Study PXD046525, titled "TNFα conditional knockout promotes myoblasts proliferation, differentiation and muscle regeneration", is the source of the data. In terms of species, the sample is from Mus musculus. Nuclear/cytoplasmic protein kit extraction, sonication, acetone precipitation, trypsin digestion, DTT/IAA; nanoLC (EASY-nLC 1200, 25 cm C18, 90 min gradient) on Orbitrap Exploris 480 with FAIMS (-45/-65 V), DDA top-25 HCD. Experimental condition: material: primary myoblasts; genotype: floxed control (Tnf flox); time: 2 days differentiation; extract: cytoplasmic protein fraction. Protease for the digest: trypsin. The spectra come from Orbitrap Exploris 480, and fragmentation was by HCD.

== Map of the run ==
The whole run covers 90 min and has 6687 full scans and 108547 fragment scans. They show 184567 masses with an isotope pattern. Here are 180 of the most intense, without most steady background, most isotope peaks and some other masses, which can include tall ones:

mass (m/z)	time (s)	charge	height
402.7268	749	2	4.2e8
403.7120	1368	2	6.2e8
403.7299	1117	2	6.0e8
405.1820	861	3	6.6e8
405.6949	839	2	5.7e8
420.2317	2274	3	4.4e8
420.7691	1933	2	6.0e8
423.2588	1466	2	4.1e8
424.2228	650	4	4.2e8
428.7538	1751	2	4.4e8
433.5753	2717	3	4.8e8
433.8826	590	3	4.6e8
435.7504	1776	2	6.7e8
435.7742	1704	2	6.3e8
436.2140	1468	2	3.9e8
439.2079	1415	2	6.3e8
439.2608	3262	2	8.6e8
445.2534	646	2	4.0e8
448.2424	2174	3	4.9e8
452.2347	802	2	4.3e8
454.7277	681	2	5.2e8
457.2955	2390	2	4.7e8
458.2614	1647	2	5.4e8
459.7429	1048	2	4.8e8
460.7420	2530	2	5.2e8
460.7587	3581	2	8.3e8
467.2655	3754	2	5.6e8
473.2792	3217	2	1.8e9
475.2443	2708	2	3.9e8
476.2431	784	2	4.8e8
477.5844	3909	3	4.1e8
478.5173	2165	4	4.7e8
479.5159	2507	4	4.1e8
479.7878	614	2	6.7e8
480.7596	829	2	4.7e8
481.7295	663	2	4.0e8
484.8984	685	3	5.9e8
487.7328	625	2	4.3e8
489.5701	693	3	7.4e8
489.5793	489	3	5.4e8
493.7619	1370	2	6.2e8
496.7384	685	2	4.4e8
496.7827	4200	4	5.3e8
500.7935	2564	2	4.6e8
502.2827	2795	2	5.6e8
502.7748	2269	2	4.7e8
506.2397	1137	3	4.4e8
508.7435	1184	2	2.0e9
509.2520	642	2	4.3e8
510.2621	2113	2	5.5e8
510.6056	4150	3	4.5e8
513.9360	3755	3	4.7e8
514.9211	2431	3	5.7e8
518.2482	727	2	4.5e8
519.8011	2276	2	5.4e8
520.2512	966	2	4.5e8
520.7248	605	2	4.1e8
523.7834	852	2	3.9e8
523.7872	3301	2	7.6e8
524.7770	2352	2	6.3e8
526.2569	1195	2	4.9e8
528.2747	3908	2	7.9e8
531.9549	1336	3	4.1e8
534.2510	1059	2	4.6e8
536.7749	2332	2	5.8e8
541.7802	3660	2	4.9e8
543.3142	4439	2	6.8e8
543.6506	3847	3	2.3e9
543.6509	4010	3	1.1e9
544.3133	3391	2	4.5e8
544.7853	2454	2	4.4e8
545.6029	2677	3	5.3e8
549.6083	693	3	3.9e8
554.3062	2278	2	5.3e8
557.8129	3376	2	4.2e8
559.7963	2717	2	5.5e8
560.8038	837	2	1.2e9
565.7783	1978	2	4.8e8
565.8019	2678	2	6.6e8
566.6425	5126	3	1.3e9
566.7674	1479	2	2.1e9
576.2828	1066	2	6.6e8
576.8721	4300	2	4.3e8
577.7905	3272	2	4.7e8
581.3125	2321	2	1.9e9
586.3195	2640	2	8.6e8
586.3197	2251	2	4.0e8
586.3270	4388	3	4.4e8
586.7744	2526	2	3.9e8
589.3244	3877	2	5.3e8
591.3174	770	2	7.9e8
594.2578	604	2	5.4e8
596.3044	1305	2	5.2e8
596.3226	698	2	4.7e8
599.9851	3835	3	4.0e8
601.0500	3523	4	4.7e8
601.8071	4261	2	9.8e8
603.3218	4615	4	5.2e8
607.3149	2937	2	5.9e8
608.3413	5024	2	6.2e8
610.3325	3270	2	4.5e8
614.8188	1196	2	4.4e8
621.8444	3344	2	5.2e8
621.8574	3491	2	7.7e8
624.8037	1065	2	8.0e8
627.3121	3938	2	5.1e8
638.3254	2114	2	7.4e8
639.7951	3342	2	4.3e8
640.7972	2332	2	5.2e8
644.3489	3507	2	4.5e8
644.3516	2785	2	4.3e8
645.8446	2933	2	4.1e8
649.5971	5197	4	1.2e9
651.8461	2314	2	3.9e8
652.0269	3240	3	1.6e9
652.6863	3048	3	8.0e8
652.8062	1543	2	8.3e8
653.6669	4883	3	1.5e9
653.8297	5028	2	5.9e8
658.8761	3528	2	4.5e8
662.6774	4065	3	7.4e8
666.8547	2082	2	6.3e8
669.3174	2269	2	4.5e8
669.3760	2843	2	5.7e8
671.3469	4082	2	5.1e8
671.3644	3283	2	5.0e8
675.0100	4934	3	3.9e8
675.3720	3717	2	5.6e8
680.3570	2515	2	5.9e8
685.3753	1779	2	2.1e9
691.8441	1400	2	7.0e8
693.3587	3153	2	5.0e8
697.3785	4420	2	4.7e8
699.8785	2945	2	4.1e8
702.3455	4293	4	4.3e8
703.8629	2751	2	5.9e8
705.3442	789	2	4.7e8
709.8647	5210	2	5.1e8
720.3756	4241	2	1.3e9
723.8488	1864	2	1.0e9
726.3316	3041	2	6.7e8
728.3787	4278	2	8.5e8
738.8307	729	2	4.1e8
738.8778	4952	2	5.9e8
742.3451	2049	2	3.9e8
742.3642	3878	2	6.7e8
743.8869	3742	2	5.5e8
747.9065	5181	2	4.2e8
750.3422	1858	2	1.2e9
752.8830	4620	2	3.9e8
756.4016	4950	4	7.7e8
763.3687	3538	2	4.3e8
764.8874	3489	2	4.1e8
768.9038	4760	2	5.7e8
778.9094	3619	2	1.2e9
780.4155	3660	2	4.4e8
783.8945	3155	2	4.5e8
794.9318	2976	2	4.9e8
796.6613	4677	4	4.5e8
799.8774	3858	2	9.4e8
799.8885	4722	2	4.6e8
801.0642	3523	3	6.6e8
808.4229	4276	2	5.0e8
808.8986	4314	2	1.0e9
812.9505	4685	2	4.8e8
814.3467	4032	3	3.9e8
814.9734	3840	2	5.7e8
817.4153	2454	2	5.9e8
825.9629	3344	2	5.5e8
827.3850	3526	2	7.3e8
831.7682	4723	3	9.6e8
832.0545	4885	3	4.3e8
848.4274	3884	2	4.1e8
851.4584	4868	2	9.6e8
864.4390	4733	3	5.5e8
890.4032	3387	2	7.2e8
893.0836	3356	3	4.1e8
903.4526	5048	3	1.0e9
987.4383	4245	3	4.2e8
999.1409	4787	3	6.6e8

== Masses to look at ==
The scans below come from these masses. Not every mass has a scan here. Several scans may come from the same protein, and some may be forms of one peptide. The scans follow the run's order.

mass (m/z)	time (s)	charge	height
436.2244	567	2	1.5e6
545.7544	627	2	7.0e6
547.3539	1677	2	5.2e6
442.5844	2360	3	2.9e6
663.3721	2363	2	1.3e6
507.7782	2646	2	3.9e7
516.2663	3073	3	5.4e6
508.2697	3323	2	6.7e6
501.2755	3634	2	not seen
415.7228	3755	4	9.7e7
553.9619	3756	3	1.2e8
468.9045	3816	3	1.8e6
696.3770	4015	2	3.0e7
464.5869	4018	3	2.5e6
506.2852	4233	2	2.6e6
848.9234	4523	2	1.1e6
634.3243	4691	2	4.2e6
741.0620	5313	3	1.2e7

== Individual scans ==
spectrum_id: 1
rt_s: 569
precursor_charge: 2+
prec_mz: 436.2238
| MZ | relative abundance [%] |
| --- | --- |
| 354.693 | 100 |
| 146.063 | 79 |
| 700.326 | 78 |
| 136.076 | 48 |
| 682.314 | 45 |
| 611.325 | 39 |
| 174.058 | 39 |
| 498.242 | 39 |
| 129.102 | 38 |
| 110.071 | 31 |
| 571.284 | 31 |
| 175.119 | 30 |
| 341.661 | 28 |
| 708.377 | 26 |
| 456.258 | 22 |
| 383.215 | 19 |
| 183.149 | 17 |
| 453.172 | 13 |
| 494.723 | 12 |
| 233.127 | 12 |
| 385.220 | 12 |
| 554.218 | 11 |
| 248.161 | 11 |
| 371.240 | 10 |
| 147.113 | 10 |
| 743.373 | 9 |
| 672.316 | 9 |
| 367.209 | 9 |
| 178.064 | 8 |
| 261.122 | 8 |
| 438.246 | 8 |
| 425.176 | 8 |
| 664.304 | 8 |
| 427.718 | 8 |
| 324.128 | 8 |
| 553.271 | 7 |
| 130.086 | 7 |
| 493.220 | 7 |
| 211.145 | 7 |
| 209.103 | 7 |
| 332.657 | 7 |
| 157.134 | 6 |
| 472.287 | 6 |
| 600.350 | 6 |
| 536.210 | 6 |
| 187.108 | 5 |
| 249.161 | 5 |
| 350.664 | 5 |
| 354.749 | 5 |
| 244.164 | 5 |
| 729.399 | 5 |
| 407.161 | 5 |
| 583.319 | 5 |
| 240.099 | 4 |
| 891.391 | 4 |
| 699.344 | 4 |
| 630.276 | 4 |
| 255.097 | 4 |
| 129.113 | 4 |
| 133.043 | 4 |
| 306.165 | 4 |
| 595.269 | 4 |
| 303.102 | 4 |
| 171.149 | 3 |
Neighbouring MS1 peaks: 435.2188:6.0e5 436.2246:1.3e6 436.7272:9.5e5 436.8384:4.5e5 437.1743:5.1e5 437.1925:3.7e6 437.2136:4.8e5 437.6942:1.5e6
Leading candidate: YPIDHAR
Est. probability: 95%
Assignments:
ion	m/z
y_1	175.119
y_3	383.215
y_4	498.242
y_5	611.325
y_5²⁺	306.165
y_6	708.377
y_6²⁺	354.693
b_2	261.122
a_2	233.127
internal DHA	324.128
imm. H	110.071
imm. R	129.113
imm. Y	136.076

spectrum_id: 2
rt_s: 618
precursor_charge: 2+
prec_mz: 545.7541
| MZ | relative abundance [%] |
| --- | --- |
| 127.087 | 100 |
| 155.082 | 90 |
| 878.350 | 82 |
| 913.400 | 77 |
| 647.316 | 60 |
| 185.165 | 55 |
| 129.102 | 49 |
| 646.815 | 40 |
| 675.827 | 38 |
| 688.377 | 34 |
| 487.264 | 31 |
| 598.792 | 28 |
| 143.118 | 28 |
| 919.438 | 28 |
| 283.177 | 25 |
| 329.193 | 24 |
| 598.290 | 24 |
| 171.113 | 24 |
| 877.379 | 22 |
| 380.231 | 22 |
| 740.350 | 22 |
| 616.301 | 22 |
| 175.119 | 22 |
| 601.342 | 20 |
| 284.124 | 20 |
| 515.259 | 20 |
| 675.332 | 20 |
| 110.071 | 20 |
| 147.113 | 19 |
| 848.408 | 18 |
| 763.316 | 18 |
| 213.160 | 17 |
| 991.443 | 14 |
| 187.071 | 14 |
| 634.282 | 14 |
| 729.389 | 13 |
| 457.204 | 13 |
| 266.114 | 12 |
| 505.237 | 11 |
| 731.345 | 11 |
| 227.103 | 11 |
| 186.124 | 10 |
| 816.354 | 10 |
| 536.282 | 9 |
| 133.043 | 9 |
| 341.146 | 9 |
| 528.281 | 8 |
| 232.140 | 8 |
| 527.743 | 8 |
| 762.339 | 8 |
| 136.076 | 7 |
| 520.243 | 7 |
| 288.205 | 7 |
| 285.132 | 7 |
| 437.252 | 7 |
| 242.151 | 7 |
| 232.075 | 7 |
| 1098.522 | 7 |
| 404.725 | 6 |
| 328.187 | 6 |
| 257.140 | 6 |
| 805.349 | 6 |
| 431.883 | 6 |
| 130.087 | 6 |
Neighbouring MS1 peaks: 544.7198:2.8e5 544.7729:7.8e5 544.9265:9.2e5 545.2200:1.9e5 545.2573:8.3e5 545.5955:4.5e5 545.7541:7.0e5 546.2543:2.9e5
Leading candidate: VLDEESGEGR
Est. probability: 99%
Assignments:
ion	m/z
y_1	175.119
y_2	232.140
y_5	505.237
y_6	634.282
y_7	763.316
y_8	878.350
y_9	991.443
b_2	213.160
b_3	328.187
a_2	185.165
Probable co-eluting peptide: GPEGPPGKPGEDGEPGR [z=3] - b_2 155.082, b_3 284.124, y_3 329.193, b_4 341.146, y_5 515.259, y_8 816.354, y_9 913.400, y_11 1098.522

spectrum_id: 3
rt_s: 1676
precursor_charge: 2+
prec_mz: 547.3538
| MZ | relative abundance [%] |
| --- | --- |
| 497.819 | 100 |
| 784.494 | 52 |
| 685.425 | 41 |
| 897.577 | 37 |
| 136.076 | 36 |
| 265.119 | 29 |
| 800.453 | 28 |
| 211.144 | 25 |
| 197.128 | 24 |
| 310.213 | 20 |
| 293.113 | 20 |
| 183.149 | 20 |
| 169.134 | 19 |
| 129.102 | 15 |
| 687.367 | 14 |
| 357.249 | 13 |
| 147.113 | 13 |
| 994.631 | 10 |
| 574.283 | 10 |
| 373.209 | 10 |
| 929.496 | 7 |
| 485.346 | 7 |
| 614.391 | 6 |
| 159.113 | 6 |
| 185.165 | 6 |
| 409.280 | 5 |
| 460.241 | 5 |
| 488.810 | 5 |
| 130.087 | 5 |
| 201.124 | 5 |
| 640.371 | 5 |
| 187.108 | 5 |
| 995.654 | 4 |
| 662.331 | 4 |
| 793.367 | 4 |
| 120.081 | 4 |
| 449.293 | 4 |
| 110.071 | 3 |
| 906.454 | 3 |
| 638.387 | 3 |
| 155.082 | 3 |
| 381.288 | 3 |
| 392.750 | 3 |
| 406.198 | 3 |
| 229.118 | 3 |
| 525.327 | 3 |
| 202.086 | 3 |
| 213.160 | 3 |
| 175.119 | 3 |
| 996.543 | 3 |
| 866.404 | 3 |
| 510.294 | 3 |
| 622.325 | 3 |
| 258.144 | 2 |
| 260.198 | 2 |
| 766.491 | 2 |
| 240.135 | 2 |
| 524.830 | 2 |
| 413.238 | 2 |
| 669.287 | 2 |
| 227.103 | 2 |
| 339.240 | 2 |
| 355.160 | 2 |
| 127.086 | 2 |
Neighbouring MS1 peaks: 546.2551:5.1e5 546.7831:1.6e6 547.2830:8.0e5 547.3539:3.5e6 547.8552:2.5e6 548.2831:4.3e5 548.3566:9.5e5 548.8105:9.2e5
Leading candidate: VPLVAEKPLK
Est. probability: 99%
Assignments:
ion	m/z
y_1	147.113
y_2	260.198
y_3	357.249
y_4	485.346
y_5	614.391
y_6	685.425
y_7	784.494
y_7²⁺	392.750
y_8	897.577
y_8²⁺	449.293
y_9	994.631
y_9²⁺	497.819
b_2	197.128
b_3	310.213
b_4	409.280
y_1-H2O	129.102
y_1-NH3	130.087
y_3-H2O	339.240
y_9-H2O²⁺	488.810
a_2	169.134
a_4	381.288
internal PL-CO	183.149
internal LV-CO	185.165
internal PL	211.144
internal LV	213.160
internal EK-H2O	240.135
internal EK	258.144
internal LVAE	413.238
internal PLVAE	510.294
internal PLVAEK	638.387

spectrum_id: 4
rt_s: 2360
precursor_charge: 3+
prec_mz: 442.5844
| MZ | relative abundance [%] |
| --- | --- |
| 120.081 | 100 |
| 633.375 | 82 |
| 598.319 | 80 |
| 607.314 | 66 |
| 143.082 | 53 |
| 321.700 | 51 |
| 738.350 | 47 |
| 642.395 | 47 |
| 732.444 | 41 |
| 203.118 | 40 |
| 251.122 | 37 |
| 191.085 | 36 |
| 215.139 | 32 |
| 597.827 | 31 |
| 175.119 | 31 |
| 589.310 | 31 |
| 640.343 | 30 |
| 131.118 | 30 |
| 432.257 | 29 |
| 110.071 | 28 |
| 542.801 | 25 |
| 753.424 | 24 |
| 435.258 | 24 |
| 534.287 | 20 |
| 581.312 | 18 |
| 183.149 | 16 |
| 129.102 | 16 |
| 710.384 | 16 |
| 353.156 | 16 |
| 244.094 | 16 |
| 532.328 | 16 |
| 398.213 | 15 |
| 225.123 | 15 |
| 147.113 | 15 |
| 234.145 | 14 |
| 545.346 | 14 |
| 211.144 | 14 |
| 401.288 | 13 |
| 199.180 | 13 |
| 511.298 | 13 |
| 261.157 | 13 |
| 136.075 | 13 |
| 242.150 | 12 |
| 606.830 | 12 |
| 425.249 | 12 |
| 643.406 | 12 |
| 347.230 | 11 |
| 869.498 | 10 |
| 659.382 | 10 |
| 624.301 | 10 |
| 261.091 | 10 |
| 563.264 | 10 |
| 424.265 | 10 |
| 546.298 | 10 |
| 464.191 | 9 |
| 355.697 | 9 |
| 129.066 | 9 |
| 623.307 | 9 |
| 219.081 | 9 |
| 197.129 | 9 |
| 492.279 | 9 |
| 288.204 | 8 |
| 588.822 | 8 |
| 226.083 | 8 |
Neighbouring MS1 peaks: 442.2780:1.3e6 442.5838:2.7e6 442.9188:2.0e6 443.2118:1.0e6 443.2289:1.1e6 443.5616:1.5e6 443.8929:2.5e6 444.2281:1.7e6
Leading candidate: LQTNHVTMLLR
Est. probability: 99%
Assignments:
ion	m/z
y_1	175.119
y_2	288.204
y_3	401.288
y_4	532.328
y_5	633.375
y_6	732.444
y_7	869.498
y_7²⁺	435.258
y_8²⁺	492.279
y_9²⁺	542.801
y_10²⁺	606.830
b_2	242.150
y_9-NH3²⁺	534.287
y_10-H2O²⁺	597.827
y_10-NH3²⁺	598.319
b_2-NH3	225.123
internal TNH	353.156
imm. H	110.071
Probable co-eluting peptide: SMENLIELHNK [z=3] - y_1 147.113, b_2 219.081, y_2 261.157, y_3 398.213, y_4 511.298, y_5 640.343, y_6 753.424

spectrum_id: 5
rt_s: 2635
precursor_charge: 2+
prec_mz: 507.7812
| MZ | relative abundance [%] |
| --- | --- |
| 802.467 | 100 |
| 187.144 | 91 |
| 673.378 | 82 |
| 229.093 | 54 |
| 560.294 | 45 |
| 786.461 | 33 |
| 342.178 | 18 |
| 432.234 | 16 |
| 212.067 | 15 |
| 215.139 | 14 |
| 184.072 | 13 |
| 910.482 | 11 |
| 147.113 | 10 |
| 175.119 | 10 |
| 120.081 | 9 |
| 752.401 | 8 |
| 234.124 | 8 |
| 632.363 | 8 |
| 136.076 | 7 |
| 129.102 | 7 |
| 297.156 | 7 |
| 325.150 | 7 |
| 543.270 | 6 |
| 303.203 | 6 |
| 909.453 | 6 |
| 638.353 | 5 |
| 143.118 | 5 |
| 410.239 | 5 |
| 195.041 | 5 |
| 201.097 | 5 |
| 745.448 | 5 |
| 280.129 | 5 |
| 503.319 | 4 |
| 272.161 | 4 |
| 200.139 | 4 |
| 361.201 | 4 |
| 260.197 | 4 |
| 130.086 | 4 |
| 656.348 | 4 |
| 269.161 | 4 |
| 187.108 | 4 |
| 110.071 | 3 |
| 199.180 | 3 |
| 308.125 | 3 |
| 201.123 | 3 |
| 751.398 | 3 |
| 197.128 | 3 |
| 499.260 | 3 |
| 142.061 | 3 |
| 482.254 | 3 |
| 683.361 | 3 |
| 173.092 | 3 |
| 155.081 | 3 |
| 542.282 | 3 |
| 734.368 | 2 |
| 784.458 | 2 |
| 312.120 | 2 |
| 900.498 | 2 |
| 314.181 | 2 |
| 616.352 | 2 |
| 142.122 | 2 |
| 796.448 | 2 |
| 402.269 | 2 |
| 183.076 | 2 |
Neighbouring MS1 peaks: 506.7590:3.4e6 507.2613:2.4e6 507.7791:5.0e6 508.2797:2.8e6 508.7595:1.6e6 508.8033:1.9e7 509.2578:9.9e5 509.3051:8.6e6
Leading candidate: NNIIQAWR
Est. probability: 90%
Assignments:
ion	m/z
y_1	175.119
y_2	361.201
y_3	432.234
y_4	560.294
y_5	673.378
y_6	786.461
y_7	900.498
b_2	229.093
b_3	342.178
y_4-H2O	542.282
y_4-NH3	543.270
y_5-NH3	656.348
b_2-NH3	212.067
b_3-NH3	325.150
a_2	201.097
a_3	314.181
prec-NH3²⁺	499.260

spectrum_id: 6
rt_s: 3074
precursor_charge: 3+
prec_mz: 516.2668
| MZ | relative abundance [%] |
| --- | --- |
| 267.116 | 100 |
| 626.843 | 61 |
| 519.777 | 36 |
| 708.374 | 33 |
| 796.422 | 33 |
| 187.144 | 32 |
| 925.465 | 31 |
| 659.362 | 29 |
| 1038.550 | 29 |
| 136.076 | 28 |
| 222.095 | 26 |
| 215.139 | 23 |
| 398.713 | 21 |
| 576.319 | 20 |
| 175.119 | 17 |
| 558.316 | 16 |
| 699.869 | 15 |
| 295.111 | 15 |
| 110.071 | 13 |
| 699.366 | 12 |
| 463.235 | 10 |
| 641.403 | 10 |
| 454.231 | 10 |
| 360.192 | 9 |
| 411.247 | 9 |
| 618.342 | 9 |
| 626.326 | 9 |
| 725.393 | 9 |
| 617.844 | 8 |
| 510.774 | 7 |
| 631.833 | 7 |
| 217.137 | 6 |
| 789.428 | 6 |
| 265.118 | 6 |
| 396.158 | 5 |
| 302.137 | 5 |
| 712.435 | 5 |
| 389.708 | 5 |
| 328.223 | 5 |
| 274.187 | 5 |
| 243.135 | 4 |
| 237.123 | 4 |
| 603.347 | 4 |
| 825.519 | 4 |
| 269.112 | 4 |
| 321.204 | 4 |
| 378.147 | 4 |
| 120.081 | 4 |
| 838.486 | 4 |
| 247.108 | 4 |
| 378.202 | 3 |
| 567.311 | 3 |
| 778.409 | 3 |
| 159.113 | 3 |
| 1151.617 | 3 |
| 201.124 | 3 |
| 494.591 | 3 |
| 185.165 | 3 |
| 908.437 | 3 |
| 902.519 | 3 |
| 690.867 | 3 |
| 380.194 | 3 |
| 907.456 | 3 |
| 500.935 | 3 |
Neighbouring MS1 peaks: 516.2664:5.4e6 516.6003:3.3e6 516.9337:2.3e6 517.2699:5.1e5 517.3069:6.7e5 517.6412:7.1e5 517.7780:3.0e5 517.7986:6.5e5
Leading candidate: MYTILEHTFHVR
Est. probability: 99%
Assignments:
ion	m/z
y_1	175.119
y_2	274.187
y_3	411.247
y_4	558.316
y_5	659.362
y_6	796.422
y_6²⁺	398.713
y_7	925.465
y_7²⁺	463.235
y_8	1038.550
y_8²⁺	519.777
y_9²⁺	576.319
y_10²⁺	626.843
y_11²⁺	708.374
b_2	295.111
b_3	396.158
y_6-H2O	778.409
y_6-H2O²⁺	389.708
y_7-H2O	907.456
y_7-NH3	908.437
y_7-H2O²⁺	454.231
y_8-H2O²⁺	510.774
y_9-H2O²⁺	567.311
y_10-H2O²⁺	617.844
y_11-H2O²⁺	699.366
b_3-H2O	378.147
a_2	267.116
internal TI-CO	187.144
internal TI	215.139
internal YT-CO	237.123
internal LE	243.135
internal YT-H2O	247.108
internal YT	265.118
internal TIL	328.223
internal YTI-H2O	360.192
internal YTI	378.202
internal LEH	380.194
imm. H	110.071
imm. F	120.081
imm. Y	136.076
y_10-H2O²⁺ isotope	618.342
y_11-H2O²⁺ isotope	699.869

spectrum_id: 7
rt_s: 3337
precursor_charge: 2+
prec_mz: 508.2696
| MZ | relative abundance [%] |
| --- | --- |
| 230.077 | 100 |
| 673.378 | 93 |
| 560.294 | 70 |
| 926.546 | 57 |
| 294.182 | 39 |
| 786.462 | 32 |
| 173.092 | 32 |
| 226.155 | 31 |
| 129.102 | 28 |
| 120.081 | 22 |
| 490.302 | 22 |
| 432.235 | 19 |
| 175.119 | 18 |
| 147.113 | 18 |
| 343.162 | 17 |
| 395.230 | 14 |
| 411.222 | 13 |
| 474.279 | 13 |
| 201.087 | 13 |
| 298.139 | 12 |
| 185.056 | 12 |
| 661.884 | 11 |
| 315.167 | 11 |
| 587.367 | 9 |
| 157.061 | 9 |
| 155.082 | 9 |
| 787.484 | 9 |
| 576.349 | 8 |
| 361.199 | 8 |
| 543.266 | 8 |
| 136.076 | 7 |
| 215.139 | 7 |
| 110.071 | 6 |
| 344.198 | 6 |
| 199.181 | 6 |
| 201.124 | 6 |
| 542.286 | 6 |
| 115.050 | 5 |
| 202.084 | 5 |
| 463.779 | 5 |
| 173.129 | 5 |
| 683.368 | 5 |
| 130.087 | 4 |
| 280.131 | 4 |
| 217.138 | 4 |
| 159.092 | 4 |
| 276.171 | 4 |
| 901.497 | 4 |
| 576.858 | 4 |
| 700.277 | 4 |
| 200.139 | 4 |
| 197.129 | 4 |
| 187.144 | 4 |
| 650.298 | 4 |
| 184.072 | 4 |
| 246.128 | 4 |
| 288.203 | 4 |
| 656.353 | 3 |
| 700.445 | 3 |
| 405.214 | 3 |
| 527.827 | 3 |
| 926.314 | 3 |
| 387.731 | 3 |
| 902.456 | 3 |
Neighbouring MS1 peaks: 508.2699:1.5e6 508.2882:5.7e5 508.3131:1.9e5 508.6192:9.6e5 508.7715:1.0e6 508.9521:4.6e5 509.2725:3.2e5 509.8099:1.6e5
Compared with scan 5, the neutral mass is about 0.98 Da heavier. Recurring here: that scan's y_1, y_2, y_3, y_4, y_5 and y_6. Shifted by that mass: scan 5's b_2 to 230.077, b_3 to 343.162.
Leading candidate: NN[+0.9840]IIQAWR
Est. probability: 90%
Lower-ranked matches: N[+0.9840]NIIQAWR (prob. 10%)
Assignments, assuming the first:
ion	m/z
y_1	175.119
y_2	361.199
y_3	432.235
y_4	560.294
y_5	673.378
y_6	786.462
y_7	901.497
b_2	230.077
b_3	343.162
y_4-H2O	542.286
y_4-NH3	543.266
y_5-NH3	656.353
a_2	202.084
a_3	315.167
imm. W	159.092

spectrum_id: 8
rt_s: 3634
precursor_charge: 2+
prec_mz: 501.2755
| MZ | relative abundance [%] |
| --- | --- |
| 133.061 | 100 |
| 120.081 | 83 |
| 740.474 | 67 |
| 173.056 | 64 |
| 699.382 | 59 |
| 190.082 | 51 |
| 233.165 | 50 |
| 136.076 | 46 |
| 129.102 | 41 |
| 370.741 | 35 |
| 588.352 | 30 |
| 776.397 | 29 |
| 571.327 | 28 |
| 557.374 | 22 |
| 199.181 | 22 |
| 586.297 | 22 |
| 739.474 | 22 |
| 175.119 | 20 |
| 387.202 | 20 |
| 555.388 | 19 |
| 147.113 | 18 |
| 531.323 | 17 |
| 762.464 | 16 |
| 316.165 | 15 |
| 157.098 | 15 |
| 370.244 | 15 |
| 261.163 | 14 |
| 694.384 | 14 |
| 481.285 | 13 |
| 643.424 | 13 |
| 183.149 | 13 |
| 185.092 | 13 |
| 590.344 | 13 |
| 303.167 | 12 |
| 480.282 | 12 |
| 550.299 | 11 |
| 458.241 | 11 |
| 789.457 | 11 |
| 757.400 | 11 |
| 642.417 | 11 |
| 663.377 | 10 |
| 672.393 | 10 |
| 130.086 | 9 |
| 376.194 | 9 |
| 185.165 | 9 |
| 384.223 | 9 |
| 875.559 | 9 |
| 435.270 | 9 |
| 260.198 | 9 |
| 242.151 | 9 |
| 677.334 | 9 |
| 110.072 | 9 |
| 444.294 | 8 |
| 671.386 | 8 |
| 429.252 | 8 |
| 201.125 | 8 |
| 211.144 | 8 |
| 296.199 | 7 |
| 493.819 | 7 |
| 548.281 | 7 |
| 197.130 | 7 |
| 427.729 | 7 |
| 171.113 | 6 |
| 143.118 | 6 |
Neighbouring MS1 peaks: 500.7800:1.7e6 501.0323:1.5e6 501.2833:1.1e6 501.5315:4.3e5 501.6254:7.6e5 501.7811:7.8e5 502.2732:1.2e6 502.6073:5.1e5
Leading candidate: LPFAAAQIGN
Est. probability: 99%
Assignments:
ion	m/z
y_1	133.061
y_2	190.082
y_3	303.167
b_2	211.144
b_4	429.252
b_6	571.327
b_7	699.382
y_2-NH3	173.056
a_2	183.149
a_7	671.386
internal PFA	316.165
internal AAQI	384.223
internal PFAA	387.202
internal PFAAA	458.241
internal PFAAAQ	586.297
imm. F	120.081

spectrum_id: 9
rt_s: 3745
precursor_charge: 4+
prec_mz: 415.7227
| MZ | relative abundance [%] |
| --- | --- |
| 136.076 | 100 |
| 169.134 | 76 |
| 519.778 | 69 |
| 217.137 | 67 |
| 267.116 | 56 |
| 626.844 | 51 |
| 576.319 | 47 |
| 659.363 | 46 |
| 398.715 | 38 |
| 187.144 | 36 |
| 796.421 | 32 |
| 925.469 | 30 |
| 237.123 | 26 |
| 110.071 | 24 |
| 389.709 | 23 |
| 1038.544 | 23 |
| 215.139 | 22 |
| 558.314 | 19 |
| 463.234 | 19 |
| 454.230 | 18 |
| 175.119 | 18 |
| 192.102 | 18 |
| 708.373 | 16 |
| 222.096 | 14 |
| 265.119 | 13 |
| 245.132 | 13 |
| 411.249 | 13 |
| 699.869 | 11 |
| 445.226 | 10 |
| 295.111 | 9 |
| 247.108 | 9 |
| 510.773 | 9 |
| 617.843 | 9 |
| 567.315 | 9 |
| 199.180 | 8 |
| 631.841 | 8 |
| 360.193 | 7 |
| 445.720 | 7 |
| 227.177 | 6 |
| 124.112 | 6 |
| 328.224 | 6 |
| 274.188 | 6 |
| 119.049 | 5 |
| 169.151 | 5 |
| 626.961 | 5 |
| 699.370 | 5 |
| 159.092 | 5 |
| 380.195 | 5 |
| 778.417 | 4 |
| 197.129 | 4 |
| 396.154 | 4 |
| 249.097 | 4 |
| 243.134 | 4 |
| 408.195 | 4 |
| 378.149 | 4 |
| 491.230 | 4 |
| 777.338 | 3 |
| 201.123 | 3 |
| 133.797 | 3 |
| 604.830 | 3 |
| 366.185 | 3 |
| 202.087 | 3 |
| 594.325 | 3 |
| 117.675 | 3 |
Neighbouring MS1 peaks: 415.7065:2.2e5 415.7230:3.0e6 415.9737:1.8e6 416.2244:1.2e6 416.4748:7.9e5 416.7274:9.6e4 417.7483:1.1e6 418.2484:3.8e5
Relative to scan 6, the neutral mass is about 113.08 Da heavier. Recurring here: scan 6's y_6²⁺, y_7, y_7²⁺, y_8, y_8²⁺, y_9²⁺, y_10²⁺ and y_11²⁺. Shifted by that mass: that scan's b_2 to 408.195 (b_3 here).
Leading candidate: IMYTILEHTFHVR
Est. probability: 99%
Assignments:
ion	m/z
y_1	175.119
y_2	274.188
y_3	411.249
y_4	558.314
y_5	659.363
y_6	796.421
y_6²⁺	398.715
y_7	925.469
y_7²⁺	463.234
y_8	1038.544
y_8²⁺	519.778
y_9²⁺	576.319
y_10²⁺	626.844
y_11²⁺	708.373
b_2	245.132
b_3	408.195
y_6-H2O	778.417
y_6-H2O²⁺	389.709
y_7-H2O²⁺	454.230
y_8-H2O²⁺	510.773
y_9-H2O²⁺	567.315
y_10-H2O²⁺	617.843
y_11-H2O²⁺	699.370
y_11-NH3²⁺	699.869
b_4-H2O	491.230
a_2	217.137
internal TI-CO	187.144
internal TI-H2O	197.129
internal IL-CO	199.180
internal TI	215.139
internal IL	227.177
internal YT-CO	237.123
internal LE	243.134
internal YT-H2O	247.108
internal YT	265.119
internal MY-CO	267.116
internal MY	295.111
internal TIL	328.224
internal LEH	380.195
imm. H	110.071
imm. Y	136.076

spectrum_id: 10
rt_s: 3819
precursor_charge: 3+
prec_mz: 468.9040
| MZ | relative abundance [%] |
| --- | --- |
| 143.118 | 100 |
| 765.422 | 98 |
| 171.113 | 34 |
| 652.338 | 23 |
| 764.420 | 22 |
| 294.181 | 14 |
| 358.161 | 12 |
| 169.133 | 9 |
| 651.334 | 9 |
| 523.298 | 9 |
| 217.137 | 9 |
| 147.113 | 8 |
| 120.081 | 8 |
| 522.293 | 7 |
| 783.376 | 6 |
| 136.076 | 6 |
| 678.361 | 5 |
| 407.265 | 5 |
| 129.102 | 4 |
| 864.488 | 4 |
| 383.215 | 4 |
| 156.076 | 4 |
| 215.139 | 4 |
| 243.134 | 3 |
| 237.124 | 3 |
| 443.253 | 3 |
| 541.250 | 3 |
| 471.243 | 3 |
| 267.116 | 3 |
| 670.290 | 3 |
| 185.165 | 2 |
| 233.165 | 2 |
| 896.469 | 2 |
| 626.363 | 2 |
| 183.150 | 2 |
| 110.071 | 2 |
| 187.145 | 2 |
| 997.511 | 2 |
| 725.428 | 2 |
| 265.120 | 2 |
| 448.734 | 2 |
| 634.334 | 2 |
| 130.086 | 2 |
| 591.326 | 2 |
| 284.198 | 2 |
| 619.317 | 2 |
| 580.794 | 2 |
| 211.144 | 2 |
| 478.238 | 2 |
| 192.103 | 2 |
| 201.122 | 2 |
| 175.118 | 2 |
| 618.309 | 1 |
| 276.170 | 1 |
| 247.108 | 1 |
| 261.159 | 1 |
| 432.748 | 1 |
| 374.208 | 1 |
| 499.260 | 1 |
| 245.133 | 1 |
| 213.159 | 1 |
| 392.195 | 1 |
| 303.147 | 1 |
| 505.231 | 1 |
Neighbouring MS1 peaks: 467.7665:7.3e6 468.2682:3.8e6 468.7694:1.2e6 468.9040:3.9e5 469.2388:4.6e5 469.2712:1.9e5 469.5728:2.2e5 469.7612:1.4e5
Compared with scan 9, the neutral mass is about 255.17 Da lighter. The peaks in common include scan 9's b_2. Shifted by that mass: scan 9's y_3 to 156.076 (y_1 here), y_4 to 303.147 (y_2 here), y_6 to 541.250 (y_4 here), y_7 to 670.290 (y_5 here), y_8 to 783.376 (y_6 here).
Leading candidate: IMYTILEHTFH
Est. probability: 90%
Assignments:
ion	m/z
y_1	156.076
y_2	303.147
y_4	541.250
y_5	670.290
y_6	783.376
y_6²⁺	392.195
y_7	896.469
y_7²⁺	448.734
y_8	997.511
y_8²⁺	499.260
y_9²⁺	580.794
b_2	245.133
a_2	217.137
imm. H	110.071
imm. F	120.081
imm. Y	136.076

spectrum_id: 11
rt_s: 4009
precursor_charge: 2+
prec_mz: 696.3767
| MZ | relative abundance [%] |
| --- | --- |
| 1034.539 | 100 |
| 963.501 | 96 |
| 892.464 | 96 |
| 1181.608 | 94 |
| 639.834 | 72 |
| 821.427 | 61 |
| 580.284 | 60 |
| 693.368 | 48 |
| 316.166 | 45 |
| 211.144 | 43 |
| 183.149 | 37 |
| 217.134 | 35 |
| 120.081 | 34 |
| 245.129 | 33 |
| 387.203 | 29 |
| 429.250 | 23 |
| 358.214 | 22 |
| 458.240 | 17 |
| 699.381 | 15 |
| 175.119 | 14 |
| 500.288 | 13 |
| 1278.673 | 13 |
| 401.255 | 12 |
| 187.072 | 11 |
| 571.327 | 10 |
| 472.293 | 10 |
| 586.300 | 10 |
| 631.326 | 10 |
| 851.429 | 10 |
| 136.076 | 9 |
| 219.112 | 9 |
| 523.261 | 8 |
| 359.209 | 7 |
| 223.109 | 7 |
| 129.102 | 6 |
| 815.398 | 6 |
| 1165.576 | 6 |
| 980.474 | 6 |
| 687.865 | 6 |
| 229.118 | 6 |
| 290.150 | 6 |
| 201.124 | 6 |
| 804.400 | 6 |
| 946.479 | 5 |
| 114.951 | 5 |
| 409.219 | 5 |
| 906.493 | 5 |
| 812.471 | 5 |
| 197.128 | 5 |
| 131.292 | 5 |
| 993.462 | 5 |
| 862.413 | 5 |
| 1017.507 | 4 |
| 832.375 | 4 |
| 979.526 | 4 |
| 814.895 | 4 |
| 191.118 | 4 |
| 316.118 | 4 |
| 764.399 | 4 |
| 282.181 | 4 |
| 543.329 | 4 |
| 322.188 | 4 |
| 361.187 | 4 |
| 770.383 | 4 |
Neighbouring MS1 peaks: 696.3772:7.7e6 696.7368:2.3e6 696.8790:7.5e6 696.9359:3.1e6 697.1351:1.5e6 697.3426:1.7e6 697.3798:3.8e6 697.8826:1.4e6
Relative to scan 8, the neutral mass is about 390.20 Da heavier. Shared peaks include that scan's b_2, b_4, b_6 and b_7. Moved by the same mass: that scan's y_1 to 523.261 (y_4 here), y_2 to 580.284 (y_5 here), y_3 to 693.368 (y_6 here).
Leading candidate: LPFAAAQIGNSFR
Est. probability: 99%
Assignments:
ion	m/z
y_1	175.119
y_2	322.188
y_3	409.219
y_4	523.261
y_5	580.284
y_6	693.368
y_7	821.427
y_8	892.464
y_9	963.501
y_10	1034.539
y_11	1181.608
y_12²⁺	639.834
b_2	211.144
b_3	358.214
b_4	429.250
b_5	500.288
b_6	571.327
b_7	699.381
b_8	812.471
y_7-NH3	804.400
y_9-NH3	946.479
y_10-NH3	1017.507
y_12-NH3²⁺	631.326
a_2	183.149
a_4	401.255
a_5	472.293
a_6	543.329
prec-NH3²⁺	687.865
internal FA-CO	191.118
internal PF-CO	217.134
internal FA	219.112
internal PF	245.129
internal FAA	290.150
internal PFA	316.166
internal FAAA	361.187
internal PFAA	387.203
internal PFAAA	458.240
internal PFAAAQ	586.300
imm. F	120.081

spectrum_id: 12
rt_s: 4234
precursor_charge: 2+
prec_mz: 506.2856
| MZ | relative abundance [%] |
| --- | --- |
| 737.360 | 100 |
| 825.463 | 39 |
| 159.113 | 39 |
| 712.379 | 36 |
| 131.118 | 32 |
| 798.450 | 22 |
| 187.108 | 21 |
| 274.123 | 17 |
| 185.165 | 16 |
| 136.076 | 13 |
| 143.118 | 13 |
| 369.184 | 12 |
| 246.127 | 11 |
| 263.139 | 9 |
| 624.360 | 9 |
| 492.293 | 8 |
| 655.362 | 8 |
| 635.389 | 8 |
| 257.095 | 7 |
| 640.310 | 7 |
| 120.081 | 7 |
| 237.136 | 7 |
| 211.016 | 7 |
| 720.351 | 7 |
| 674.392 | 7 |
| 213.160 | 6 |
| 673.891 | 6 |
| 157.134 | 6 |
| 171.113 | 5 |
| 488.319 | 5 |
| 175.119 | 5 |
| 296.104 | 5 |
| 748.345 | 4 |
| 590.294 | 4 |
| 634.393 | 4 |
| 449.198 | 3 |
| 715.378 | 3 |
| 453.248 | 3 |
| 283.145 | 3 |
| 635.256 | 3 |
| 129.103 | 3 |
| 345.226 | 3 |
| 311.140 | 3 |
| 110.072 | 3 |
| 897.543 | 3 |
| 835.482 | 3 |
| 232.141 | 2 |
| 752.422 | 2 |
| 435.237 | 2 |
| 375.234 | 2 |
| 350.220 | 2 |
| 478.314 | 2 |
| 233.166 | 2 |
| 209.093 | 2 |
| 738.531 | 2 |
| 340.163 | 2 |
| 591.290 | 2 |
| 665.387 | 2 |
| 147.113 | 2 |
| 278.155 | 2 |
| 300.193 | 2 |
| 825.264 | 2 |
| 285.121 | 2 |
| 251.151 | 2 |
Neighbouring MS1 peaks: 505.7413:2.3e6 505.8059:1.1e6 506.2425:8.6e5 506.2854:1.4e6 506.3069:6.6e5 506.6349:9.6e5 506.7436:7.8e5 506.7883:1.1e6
Leading candidate: SVLGYFIGR
Est. probability: 99%
Assignments:
ion	m/z
y_1	175.119
y_2	232.141
y_3	345.226
y_4	492.293
y_5	655.362
y_6	712.379
y_7	825.463
b_2	187.108
b_3	300.193
a_2	159.113
imm. F	120.081
imm. Y	136.076

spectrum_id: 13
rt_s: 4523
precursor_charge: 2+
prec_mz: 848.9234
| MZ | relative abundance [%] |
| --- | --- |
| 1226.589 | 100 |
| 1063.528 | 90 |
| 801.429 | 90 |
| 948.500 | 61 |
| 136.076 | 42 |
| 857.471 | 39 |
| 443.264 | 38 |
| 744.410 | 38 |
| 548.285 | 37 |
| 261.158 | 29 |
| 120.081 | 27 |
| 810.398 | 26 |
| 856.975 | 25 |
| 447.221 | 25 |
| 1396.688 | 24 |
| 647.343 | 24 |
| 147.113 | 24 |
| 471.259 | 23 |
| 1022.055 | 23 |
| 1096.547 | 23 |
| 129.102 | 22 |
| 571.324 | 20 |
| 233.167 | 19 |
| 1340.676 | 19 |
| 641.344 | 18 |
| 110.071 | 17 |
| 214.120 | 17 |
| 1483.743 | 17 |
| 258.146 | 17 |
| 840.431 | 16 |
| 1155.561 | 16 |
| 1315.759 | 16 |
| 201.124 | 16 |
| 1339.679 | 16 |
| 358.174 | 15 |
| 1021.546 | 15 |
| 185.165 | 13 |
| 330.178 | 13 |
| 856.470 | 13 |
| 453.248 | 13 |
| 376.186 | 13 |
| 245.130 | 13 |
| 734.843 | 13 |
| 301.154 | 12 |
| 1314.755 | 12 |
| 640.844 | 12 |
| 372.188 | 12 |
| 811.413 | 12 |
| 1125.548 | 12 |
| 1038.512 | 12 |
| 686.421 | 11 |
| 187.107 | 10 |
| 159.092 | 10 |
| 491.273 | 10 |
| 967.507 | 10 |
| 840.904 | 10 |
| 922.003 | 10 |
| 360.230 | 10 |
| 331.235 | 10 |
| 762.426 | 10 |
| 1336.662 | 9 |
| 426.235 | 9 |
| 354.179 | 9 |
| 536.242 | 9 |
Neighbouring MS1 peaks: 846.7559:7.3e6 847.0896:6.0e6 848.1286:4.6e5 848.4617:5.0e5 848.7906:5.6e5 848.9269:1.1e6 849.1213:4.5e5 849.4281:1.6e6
Leading candidate: GGVSGLYDFGPVGC[+57.0215]ALK
Est. probability: 99%
Assignments:
ion	m/z
y_1	147.113
y_3	331.235
y_4	491.273
y_5	548.285
y_7	744.410
y_8	801.429
y_9	948.500
y_10	1063.528
y_11	1226.589
y_12	1339.679
y_13	1396.688
y_14	1483.743
b_3	214.120
b_4	301.154
b_5	358.174
b_6	471.259
y_1-H2O	129.102
y_16-H2O²⁺	811.413
b_6-H2O	453.248
a_5	330.178
a_6	443.264
internal VS	187.107
internal SGL	258.146
imm. F	120.081
imm. Y	136.076
y_12 isotope	1340.676

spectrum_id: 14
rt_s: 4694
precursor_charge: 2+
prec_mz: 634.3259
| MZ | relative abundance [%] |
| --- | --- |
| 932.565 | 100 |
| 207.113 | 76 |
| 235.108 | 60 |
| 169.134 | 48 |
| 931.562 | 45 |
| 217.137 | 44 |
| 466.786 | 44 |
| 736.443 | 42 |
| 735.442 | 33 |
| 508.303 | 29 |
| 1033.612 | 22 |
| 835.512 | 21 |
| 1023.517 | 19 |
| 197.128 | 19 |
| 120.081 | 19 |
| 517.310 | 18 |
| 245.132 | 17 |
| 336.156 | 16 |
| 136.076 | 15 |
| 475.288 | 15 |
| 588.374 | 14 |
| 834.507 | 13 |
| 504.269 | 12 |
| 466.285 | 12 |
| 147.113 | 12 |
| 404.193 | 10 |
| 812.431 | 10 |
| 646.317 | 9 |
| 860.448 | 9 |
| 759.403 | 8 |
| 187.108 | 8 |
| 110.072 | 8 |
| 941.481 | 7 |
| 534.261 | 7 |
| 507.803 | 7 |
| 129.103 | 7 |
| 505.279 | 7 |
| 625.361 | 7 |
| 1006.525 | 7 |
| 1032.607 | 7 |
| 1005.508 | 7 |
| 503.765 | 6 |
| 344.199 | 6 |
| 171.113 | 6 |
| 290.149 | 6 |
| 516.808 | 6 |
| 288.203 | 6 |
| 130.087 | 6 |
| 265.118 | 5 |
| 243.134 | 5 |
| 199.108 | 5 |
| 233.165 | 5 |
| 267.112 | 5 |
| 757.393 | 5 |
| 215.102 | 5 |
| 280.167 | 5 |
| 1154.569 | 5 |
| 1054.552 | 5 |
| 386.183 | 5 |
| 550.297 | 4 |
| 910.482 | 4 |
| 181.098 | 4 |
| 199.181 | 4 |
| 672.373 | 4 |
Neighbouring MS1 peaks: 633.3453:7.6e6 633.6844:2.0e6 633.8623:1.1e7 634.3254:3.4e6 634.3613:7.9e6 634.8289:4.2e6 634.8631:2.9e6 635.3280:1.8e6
Relative to scan 10, the neutral mass is about 137.05 Da lighter. Shared peaks include scan 10's b_2. Moved by the same mass: scan 10's y_4 to 404.193 (y_3 here), y_6 to 646.317 (y_5 here), y_7 to 759.403 (y_6 here), y_8 to 860.448 (y_7 here).
Leading candidate: IMYTILEHTF
Est. probability: 95%
Assignments:
ion	m/z
y_3	404.193
y_5	646.317
y_6	759.403
y_7	860.448
y_8	1023.517
y_9	1154.569
b_2	245.132
y_3-H2O	386.183
y_8-H2O	1005.508
a_2	217.137
imm. H	110.072
imm. F	120.081
imm. Y	136.076

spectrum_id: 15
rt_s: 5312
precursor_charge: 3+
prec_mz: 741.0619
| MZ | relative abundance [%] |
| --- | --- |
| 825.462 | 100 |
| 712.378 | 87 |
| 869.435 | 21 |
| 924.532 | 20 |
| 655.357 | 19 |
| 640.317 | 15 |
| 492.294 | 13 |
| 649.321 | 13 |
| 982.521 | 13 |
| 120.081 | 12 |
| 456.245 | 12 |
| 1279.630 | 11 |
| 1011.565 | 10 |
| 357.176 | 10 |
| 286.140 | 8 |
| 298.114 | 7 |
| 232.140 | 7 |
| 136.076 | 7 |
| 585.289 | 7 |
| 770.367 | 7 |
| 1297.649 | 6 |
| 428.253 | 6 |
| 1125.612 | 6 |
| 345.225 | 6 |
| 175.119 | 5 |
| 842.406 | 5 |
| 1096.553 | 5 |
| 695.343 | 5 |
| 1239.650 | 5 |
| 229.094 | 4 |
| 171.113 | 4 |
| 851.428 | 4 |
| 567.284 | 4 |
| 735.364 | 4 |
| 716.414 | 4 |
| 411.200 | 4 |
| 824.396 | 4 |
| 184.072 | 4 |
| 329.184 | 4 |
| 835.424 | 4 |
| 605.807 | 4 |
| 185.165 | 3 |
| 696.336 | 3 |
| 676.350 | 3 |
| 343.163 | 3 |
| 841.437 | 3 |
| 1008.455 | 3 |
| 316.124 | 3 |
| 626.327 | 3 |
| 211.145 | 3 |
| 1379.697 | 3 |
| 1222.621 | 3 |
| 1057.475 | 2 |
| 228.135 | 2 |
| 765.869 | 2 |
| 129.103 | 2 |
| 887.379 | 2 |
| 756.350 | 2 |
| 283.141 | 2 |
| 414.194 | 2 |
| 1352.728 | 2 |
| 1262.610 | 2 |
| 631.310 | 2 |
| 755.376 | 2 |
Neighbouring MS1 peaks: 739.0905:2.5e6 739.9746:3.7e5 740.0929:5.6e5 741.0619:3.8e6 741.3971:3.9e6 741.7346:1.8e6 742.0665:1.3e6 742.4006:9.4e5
Against scan 12, the neutral mass is about 1209.61 Da heavier. The peaks in common include scan 12's y_1, y_2, y_3, y_4, y_5, y_6 and y_7.
Leading candidate: LGDAVEQGVINNSVLGYFIGR
Est. probability: 99%
Assignments:
ion	m/z
y_1	175.119
y_2	232.140
y_3	345.225
y_4	492.294
y_5	655.357
y_6	712.378
y_7	825.462
y_8	924.532
y_9	1011.565
y_10	1125.612
y_11	1239.650
y_12	1352.728
b_2	171.113
b_3	286.140
b_4	357.176
b_5	456.245
b_6	585.289
b_8	770.367
b_9	869.435
b_10	982.521
b_11	1096.553
b_13	1297.649
y_11-NH3	1222.621
b_6-H2O	567.284
b_7-H2O	695.343
b_9-H2O	851.428
b_13-H2O	1279.630
a_4	329.184
a_5	428.253
a_9	841.437
internal IN	228.135
internal NN	229.094
internal NNS-H2O	298.114
internal NNS	316.124
internal GDAV	343.163
imm. F	120.081
imm. Y	136.076

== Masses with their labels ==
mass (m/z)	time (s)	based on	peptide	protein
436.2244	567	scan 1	YPIDHAR	Nemf
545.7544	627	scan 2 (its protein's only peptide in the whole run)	VLDEESGEGR	Hps5 (rests on one peptide)
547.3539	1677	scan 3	VPLVAEKPLK	Gars1
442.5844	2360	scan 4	LQTNHVTMLLR	Nemf
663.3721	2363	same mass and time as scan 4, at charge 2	LQTNHVTMLLR	Nemf
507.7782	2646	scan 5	NNIIQAWR	Gars1
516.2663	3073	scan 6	MYTILEHTFHVR	Gars1
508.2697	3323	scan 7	NN[+0.9840]IIQAWR (site uncertain)	Gars1
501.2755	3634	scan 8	LPFAAAQIGN	Gars1
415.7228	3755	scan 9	IMYTILEHTFHVR	Gars1
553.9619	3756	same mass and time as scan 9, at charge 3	IMYTILEHTFHVR	Gars1
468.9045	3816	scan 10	IMYTILEHTFH	Gars1
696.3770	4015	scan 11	LPFAAAQIGNSFR	Gars1
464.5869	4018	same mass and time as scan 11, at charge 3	LPFAAAQIGNSFR	Gars1
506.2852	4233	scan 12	SVLGYFIGR	Gars1
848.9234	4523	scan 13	GGVSGLYDFGPVGC[+57.0215]ALK	Gars1
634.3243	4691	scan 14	IMYTILEHTF	Gars1
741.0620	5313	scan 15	LGDAVEQGVINNSVLGYFIGR	Gars1

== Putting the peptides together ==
- Scans 1 and 4: 2 peptides of Ribosome quality control complex subunit NEMF (Nemf, Q8CCP0). These scans cover residues 153-159 and 401-411 of its 1064 residues.
- Scans 3, 5, 6, 7, 8, 9, 10, 11, 12, 13, 14 and 15: 11 peptides of Glycine--tRNA ligase (Gars1, Q9CZD3). These scans cover residues 132-156, 309-321, 382-402, 468-477 and 574-586 of its 729 residues.